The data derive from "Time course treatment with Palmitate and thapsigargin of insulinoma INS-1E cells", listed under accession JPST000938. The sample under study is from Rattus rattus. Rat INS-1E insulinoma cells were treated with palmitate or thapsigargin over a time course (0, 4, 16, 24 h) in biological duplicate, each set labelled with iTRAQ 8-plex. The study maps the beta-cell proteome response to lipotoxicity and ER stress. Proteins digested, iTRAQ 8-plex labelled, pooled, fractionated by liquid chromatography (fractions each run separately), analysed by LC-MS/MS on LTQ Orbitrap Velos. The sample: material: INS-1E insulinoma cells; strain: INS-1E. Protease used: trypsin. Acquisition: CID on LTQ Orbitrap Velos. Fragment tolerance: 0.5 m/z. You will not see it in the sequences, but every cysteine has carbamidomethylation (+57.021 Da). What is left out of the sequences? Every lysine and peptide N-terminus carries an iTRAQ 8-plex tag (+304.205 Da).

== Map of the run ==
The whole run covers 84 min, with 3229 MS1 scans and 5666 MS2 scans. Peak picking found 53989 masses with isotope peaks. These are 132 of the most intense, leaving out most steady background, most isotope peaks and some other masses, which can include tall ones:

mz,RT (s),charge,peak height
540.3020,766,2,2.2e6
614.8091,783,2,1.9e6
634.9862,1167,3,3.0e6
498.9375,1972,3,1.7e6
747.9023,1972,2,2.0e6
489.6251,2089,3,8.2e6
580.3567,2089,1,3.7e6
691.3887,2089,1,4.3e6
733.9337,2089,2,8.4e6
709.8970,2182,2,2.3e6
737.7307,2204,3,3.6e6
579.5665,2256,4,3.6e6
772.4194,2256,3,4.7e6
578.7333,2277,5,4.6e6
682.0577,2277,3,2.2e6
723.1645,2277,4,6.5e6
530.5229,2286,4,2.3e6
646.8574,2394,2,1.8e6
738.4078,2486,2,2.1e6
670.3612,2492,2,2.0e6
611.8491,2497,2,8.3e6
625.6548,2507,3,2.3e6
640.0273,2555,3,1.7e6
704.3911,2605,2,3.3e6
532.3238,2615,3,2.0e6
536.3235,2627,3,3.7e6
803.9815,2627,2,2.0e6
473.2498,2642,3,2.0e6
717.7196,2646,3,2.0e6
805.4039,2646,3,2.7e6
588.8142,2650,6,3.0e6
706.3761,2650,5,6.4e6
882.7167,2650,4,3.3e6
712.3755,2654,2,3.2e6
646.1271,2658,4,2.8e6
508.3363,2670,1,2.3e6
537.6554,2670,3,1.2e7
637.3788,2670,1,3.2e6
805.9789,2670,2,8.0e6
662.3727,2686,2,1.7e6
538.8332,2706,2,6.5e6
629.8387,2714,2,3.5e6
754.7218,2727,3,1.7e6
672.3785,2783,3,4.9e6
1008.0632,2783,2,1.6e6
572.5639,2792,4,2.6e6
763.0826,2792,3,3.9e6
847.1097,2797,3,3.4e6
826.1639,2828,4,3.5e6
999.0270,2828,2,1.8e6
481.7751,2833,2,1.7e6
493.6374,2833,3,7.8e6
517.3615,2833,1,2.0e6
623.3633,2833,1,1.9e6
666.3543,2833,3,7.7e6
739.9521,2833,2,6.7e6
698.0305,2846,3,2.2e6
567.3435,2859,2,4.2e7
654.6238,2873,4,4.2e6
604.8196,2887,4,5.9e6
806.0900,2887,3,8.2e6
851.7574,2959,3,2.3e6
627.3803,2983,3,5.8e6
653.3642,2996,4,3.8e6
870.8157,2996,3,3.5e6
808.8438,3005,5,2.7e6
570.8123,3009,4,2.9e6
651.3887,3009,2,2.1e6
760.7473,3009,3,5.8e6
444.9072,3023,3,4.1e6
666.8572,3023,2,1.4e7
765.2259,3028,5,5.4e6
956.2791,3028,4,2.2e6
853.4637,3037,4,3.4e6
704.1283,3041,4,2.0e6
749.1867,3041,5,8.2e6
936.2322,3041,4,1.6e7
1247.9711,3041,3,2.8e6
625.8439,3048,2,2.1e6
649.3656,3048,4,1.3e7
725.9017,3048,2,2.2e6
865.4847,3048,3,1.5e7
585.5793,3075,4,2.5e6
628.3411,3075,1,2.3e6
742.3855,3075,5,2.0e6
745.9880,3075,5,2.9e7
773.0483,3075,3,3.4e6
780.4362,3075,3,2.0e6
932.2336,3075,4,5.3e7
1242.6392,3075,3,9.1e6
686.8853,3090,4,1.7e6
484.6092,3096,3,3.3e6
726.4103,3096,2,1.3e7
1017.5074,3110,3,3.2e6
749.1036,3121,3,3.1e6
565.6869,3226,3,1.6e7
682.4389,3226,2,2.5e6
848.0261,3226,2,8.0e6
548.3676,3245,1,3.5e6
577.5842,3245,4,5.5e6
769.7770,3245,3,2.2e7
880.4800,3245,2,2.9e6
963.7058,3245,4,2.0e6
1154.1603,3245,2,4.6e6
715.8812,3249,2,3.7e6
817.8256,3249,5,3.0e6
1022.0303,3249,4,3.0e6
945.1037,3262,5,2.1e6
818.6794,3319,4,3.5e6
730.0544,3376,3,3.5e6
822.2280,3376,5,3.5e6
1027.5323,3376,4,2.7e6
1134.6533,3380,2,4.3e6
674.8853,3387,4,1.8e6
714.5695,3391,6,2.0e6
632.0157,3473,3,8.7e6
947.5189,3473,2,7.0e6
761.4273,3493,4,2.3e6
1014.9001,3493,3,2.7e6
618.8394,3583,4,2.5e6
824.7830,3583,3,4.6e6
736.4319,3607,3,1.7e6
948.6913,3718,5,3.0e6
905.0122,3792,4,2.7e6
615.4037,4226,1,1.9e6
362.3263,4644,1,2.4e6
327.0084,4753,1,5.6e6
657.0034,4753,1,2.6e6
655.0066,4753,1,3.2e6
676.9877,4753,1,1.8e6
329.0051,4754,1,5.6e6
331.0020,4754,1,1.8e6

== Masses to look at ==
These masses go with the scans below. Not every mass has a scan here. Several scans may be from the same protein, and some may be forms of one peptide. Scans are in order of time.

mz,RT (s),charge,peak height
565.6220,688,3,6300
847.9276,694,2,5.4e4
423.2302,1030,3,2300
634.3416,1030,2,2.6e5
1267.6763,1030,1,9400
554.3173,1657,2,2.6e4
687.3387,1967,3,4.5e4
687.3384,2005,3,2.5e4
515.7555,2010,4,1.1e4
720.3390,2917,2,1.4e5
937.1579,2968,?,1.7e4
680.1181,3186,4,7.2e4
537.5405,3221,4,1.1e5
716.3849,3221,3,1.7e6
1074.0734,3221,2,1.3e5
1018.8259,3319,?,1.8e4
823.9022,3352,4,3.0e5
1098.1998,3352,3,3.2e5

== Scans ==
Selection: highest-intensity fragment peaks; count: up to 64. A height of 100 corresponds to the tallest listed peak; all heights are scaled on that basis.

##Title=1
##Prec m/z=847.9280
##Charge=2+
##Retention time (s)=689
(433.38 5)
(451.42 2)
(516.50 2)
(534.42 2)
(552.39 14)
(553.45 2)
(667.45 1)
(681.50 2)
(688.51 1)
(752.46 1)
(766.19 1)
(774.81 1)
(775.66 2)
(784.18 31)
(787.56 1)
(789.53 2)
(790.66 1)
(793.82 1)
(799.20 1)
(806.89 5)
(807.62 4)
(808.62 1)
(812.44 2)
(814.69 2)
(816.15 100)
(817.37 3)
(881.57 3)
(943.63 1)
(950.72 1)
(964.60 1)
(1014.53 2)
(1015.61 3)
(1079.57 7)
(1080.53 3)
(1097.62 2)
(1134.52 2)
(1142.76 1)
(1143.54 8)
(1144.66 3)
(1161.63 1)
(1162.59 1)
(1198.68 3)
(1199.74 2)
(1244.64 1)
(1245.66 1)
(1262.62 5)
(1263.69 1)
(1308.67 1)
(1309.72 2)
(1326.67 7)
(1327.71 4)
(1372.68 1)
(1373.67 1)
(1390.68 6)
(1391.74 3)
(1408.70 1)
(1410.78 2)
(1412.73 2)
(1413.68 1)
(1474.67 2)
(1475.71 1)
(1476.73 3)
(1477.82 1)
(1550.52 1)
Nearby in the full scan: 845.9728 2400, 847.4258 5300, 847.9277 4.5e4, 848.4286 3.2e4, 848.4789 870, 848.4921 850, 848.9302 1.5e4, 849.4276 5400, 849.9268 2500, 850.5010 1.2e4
Putative IDs: {"QTM(+15.99)AEM(+15.99)DTK": "90%"}
Assigned peaks:
ion	m/z
y_1	451.42
y_2	552.39
y_8	1262.62
b_5	881.57
b_7	1143.54
y_2 13C	553.45
y_8 13C	1263.69

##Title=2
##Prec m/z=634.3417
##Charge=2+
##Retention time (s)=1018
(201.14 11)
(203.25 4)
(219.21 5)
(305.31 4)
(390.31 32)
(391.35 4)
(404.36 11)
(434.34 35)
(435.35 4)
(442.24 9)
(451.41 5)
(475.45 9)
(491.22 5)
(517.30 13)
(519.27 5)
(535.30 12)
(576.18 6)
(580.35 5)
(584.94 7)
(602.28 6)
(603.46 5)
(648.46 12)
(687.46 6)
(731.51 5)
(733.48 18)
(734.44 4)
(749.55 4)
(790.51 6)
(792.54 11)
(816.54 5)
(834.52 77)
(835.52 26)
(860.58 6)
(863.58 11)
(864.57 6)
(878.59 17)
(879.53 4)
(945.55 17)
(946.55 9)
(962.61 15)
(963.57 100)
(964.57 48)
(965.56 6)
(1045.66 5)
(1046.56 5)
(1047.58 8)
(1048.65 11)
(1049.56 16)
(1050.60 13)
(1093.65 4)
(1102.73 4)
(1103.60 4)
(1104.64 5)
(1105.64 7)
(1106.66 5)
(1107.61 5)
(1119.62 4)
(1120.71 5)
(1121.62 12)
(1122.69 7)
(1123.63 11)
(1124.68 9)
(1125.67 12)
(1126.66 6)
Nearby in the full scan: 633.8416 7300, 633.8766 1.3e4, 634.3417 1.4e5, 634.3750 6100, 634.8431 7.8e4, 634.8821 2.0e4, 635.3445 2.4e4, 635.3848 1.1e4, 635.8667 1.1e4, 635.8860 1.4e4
Putative IDs: {"ETITESAGR": "99%"}
Assigned peaks:
ion	m/z
y_4	390.31
y_5	519.27
y_7	733.48
y_8	834.52
b_1	434.34
b_2	535.30
b_3	648.46
b_4	749.55
b_5	878.59
b_6	965.56
b_8	1093.65
y_6-H2O	602.28
y_8-H2O	816.54
b_2-H2O	517.30
b_4-H2O	731.51
b_5-H2O	860.58
y_4 13C	391.35
b_1 13C	435.35
y_7 13C	734.44
y_8 13C	835.52
b_5 13C	879.53

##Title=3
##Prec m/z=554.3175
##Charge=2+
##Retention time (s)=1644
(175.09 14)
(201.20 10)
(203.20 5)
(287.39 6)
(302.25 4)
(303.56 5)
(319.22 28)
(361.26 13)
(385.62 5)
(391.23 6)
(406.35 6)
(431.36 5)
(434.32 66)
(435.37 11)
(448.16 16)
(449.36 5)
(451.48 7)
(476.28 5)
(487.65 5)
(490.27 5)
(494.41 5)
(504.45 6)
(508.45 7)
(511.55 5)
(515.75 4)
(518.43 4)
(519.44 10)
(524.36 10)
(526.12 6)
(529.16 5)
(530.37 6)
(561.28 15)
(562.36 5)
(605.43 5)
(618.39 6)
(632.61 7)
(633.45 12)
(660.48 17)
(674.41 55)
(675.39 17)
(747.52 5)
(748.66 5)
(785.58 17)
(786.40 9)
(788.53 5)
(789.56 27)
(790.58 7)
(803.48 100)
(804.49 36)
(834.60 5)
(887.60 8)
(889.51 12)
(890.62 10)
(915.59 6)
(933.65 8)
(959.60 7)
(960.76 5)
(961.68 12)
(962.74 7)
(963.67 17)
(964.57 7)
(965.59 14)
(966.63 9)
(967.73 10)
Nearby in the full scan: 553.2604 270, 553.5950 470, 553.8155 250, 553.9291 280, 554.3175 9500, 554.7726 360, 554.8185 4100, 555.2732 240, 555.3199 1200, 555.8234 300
Putative IDs: {"ELIEGSR": "98%"}
Assigned peaks:
ion	m/z
y_1	175.09
y_3	319.22
y_4	448.16
y_5	561.28
y_6	674.41
b_1	434.32
b_3	660.48
b_4	789.56
b_6	933.65
y_3-NH3	302.25
b_6-H2O	915.59
a_1	406.35
a_2	519.44
a_3	632.61
b_1 13C	435.37
y_4 13C	449.36
y_5 13C	562.36
y_6 13C	675.39
b_4 13C	790.58

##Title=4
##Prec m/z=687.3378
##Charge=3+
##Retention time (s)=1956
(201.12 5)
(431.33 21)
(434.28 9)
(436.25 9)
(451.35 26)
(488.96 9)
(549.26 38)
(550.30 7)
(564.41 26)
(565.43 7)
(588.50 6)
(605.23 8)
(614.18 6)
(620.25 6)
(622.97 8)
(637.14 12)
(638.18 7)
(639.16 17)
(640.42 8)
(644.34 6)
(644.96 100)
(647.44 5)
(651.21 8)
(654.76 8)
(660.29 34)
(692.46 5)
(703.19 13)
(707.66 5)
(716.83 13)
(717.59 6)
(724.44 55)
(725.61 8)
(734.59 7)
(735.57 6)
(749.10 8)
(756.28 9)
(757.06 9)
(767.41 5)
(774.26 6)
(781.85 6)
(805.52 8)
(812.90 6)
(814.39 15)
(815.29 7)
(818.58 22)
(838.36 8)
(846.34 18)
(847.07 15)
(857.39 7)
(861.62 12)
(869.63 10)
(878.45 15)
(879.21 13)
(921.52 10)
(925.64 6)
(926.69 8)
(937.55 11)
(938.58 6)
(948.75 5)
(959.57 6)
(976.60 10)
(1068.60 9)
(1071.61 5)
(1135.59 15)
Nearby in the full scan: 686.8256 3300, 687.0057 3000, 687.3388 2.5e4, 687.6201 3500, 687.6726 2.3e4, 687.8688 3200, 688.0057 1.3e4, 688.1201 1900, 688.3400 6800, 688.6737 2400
Putative IDs: {"EDAM(+15.99)AM(+15.99)VDHCLK": "99%"}
Assigned peaks:
ion	m/z
y_1	451.35
y_2	564.41
y_3	724.44
y_4	861.62
y_4^2+	431.33
y_5	976.60
y_5^2+	488.96
y_8^2+	647.44
y_10^2+	756.28
b_1	434.28
b_2	549.26
b_3	620.25
b_4	767.41
b_5	838.36
b_10^2+	749.10
y_5-NH3	959.57
b_2 13C	550.30
y_2 13C	565.43
y_3 13C	725.61

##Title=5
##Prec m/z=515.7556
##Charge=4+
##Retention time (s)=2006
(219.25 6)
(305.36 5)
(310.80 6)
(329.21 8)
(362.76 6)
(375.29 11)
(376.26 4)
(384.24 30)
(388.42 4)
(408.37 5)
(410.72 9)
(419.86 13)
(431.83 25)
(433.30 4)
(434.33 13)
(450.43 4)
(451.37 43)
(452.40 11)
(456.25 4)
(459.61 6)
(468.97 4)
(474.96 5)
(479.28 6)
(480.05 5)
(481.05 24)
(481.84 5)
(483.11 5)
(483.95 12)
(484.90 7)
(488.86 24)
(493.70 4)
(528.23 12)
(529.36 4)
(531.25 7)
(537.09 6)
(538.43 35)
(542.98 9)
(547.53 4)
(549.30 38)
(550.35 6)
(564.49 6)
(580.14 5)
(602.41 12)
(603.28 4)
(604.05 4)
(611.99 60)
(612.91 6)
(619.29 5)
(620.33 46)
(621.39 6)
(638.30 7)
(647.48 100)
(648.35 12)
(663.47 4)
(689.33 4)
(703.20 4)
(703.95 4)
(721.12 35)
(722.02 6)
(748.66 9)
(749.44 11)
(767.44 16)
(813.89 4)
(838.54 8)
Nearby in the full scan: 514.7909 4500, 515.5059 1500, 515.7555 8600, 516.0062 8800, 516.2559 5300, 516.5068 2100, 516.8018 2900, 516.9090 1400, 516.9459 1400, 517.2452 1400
The same neutral mass as scan 4, in a different charge state. The peaks in common include that scan's b_3, b_4, b_5, b_10^2+, y_1, y_2, y_5^2+ and y_8^2+.
Putative IDs: {"EDAM(+15.99)AM(+15.99)VDHCLK": "99%"}
Assigned peaks:
ion	m/z
y_1	451.37
y_2	564.49
y_5^2+	488.86
y_6^2+	538.43
y_7^2+	611.99
y_8^2+	647.48
y_9^2+	721.12
y_9^3+	481.05
y_11^2+	813.89
b_1	434.33
b_2	549.30
b_3	620.33
b_4	767.44
b_4^2+	384.24
b_5	838.54
b_5^2+	419.86
b_10^2+	748.66
y_1-H2O	433.30
b_3-H2O	602.41
b_7^2+ or y_11^3+	542.98
y_1 13C	452.40
b_2 13C	550.35
b_3-H2O 13C	603.28
b_3 13C	621.39

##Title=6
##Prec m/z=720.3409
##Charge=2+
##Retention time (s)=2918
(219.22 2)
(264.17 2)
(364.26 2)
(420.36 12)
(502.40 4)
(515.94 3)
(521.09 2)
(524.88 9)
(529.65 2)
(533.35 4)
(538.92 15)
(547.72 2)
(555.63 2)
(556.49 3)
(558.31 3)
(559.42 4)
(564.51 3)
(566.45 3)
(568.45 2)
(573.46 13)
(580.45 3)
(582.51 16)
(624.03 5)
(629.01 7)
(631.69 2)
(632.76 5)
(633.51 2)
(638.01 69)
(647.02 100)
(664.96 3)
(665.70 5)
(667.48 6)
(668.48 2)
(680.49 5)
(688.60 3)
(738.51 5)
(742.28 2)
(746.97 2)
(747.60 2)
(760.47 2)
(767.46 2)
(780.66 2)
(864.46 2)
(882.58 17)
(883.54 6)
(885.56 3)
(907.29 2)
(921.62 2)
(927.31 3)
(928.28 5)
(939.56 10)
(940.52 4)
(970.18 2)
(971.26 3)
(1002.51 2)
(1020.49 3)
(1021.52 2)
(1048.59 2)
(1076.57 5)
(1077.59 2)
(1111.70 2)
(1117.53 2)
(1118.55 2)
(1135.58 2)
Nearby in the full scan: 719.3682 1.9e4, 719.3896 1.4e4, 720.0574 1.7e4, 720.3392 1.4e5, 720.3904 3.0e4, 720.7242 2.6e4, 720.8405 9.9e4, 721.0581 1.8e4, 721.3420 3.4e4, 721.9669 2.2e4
Putative IDs: none found

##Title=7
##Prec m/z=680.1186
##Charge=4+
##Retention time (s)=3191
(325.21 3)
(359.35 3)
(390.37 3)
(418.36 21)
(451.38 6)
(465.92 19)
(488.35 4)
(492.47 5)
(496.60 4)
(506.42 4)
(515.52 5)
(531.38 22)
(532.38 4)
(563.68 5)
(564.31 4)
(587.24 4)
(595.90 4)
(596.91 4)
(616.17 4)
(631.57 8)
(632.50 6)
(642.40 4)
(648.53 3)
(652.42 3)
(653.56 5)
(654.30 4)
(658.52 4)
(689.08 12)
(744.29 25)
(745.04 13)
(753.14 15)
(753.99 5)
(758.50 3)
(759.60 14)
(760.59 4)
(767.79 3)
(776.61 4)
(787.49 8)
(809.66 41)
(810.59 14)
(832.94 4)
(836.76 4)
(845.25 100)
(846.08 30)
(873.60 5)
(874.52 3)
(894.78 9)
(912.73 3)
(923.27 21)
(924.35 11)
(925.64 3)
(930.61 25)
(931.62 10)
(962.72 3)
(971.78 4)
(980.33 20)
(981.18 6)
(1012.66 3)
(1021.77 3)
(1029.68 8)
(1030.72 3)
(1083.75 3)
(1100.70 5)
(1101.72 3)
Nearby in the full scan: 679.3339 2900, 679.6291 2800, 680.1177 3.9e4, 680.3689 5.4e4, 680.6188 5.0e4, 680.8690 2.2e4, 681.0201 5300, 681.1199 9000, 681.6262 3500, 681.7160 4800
Putative IDs: {"LLEVNGVALQDAEHHEAVEALR": "99%"}
Assigned peaks:
ion	m/z
y_3	359.35
y_4	488.35
y_6	658.52
y_7	787.49
y_11^2+	631.57
y_12^2+	689.08
y_13^2+	753.14
y_14^2+	809.66
y_15^2+	845.25
y_16^2+	894.78
y_17^2+	923.27
y_18^2+	980.33
b_1	418.36
b_2	531.38
b_4	759.60
b_5	873.60
b_6	930.61
b_6^2+	465.92
b_8	1100.70
b_7-NH3	1012.66
a_1	390.37
b_7 or y_19^2+	1029.68
b_2 13C	532.38
b_4 13C	760.59
b_5 13C	874.52
b_6 13C	931.62
b_8 13C	1101.72

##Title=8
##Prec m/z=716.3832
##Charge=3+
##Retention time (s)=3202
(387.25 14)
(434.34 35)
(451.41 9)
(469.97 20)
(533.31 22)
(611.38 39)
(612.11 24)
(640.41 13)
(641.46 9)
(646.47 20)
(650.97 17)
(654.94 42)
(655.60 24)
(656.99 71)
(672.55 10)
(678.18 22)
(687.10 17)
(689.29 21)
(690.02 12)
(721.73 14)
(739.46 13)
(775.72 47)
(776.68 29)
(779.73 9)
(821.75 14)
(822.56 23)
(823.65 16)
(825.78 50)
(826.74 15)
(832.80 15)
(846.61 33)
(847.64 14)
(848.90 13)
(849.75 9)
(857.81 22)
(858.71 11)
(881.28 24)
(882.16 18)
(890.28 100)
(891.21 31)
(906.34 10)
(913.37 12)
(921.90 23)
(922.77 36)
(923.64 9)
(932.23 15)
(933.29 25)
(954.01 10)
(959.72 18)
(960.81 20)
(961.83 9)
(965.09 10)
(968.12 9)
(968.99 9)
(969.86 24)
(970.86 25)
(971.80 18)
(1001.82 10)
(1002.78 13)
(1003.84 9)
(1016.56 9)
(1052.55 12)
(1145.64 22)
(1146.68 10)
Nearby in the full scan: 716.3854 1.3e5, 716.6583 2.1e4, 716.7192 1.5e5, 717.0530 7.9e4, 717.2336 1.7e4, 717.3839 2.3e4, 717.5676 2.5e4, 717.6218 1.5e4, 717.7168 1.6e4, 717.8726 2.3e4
Putative IDs: {"EVLEALGEVM(+15.99)VNRPRD": "99%"}
Assigned peaks:
ion	m/z
y_3	387.25
y_12^2+	687.10
y_15^2+	857.81
b_1	434.34
b_2	533.31
b_3	646.47
b_4	775.72
b_5	846.61
b_6	959.72
b_7	1016.56
b_8	1145.64
b_13^2+	881.28
y_5-NH3	640.41
y_6-NH3	739.46
b_4 13C	776.68
b_5 13C	847.64
b_8 13C	1146.68

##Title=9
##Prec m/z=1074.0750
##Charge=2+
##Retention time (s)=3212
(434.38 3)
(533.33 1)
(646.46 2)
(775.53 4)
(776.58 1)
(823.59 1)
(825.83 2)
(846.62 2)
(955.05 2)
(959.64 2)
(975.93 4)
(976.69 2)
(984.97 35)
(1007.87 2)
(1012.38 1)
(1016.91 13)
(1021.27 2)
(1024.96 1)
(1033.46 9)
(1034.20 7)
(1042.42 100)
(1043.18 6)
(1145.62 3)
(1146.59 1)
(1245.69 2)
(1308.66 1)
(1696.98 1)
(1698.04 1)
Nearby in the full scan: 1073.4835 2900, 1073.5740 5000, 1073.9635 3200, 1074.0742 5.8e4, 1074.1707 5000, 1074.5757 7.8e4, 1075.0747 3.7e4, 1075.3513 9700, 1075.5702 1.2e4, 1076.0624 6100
Same neutral mass as scan 8, at another charge and at about the same time. The peaks in common include that scan's b_1, b_3, b_4, b_5, b_6, b_7 and b_8.
Putative IDs: {"EVLEALGEVM(+15.99)VNRPRD": "99%"}
Assigned peaks:
ion	m/z
b_1	434.38
b_3	646.46
b_4	775.53
b_5	846.62
b_6	959.64
b_7	1016.91
b_8	1145.62
b_15^2+	1007.87
b_4 13C	776.58
b_8 13C	1146.59

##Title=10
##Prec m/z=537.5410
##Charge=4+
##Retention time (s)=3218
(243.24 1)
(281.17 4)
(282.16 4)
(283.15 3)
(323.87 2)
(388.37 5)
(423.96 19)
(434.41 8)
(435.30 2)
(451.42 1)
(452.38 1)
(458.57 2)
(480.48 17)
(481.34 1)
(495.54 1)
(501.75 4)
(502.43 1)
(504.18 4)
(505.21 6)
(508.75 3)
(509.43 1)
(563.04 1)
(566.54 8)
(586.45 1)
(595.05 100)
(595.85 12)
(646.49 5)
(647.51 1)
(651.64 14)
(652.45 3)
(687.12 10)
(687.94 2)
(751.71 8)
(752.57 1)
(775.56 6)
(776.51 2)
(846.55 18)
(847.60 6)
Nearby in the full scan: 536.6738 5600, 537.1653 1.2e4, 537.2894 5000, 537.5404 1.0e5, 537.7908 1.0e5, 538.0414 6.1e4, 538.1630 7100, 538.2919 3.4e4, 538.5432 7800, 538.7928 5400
Same neutral mass as scan 9, at another charge and at about the same time. The peaks in common include that scan's b_1, b_3, b_4 and b_5.
Putative IDs: {"EVLEALGEVM(+15.99)VNRPRD": "99%"}
Assigned peaks:
ion	m/z
y_10^2+	595.05
y_11^2+	651.64
y_12^2+	687.12
y_12^3+	458.57
y_13^2+	751.71
b_1	434.41
b_3	646.49
b_4	775.56
b_5	846.55
b_5^2+	423.96
b_6^2+	480.48
b_1 13C	435.30
b_3 13C	647.51
b_4 13C	776.51
b_5 13C	847.60

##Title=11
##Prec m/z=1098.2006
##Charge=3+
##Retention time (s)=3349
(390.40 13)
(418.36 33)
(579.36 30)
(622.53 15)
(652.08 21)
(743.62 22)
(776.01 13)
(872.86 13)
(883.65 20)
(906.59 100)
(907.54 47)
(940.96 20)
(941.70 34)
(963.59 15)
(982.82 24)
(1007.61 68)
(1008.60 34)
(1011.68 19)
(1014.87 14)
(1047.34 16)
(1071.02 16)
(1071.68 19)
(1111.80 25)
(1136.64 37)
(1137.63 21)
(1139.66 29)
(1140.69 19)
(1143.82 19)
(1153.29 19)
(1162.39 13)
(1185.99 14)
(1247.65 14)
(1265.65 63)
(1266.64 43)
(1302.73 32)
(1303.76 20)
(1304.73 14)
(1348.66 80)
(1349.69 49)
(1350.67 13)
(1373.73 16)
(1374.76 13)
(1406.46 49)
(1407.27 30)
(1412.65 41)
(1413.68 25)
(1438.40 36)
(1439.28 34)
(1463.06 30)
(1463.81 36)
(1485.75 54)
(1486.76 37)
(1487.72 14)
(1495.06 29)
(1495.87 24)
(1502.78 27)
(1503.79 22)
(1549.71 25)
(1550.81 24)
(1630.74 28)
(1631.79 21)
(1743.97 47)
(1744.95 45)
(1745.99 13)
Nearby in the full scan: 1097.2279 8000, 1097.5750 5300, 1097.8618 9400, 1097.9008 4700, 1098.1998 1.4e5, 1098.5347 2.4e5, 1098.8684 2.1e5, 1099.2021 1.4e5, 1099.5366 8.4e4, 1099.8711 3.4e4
Putative IDs: {"IGFFNQQYAEQLHM(+15.99)EETPTEYLQR": "99%"}
Assigned peaks:
ion	m/z
y_4	579.36
y_7	906.59
y_8	1007.61
y_9	1136.64
y_10	1265.65
y_11	1412.65
y_12	1549.71
y_23^2+	1438.40
b_1	418.36
b_3	622.53
b_5	883.65
b_6	1011.68
b_7	1139.66
b_8	1302.73
b_8^2+	652.08
b_9	1373.73
b_10	1502.78
b_11	1630.74
b_12	1743.97
b_12^2+	872.86
b_13^2+	940.96
b_14^2+	1014.87
b_16^2+	1143.82
y_10-H2O	1247.65
b_10-NH3	1485.75
b_20-H2O^2+	1348.66
a_1	390.40
y_7 13C	907.54
y_8 13C	1008.60
y_9 13C	1137.63
b_7 13C	1140.69
y_10 13C	1266.64
b_8 13C	1303.76
b_9 13C	1374.76
y_11 13C	1413.68
b_10-NH3 13C	1486.76
b_10 13C	1503.79
y_12 13C	1550.81
b_11 13C	1631.79
b_12 13C	1744.95

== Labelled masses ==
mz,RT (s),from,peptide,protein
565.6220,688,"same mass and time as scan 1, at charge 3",QTM(+15.99)AEM(+15.99)DTK,Dst
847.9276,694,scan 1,QTM(+15.99)AEM(+15.99)DTK,Dst
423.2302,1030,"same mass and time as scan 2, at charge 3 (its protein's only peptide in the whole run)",ETITESAGR,Tmco1 (rests on one peptide)
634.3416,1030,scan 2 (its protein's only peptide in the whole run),ETITESAGR,Tmco1 (rests on one peptide)
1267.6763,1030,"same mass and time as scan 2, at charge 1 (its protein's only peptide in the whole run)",ETITESAGR,Tmco1 (rests on one peptide)
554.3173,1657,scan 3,ELIEGSR,Dst
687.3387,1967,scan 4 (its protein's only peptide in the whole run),EDAM(+15.99)AM(+15.99)VDHCLK,Matr3 (rests on one peptide)
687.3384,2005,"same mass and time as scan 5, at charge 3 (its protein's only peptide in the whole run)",EDAM(+15.99)AM(+15.99)VDHCLK,Matr3 (rests on one peptide)
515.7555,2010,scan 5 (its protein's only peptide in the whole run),EDAM(+15.99)AM(+15.99)VDHCLK,Matr3 (rests on one peptide)
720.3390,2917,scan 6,not assigned,-
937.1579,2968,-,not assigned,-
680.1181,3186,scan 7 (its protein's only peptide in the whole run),LLEVNGVALQDAEHHEAVEALR,Scrib (rests on one peptide)
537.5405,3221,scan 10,EVLEALGEVM(+15.99)VNRPRD,Abcf1
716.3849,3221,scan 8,EVLEALGEVM(+15.99)VNRPRD,Abcf1
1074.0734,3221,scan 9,EVLEALGEVM(+15.99)VNRPRD,Abcf1
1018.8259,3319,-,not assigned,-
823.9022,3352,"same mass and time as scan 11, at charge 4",IGFFNQQYAEQLHM(+15.99)EETPTEYLQR,Abcf1
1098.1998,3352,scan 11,IGFFNQQYAEQLHM(+15.99)EETPTEYLQR,Abcf1

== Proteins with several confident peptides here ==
- Scans 1 and 3: 2 peptides of Dystonin (Dst, A0A8I5ZQD4, Rattus norvegicus). These scans cover residues 4690-4698 and 6973-6979 of its 7701 residues.
- Scans 8, 9, 10 and 11: 2 peptides of ATP-binding cassette sub-family F member 1 (Abcf1, Q6MG08, Rattus norvegicus). These scans cover residues 684-707 and 824-839 of its 839 residues.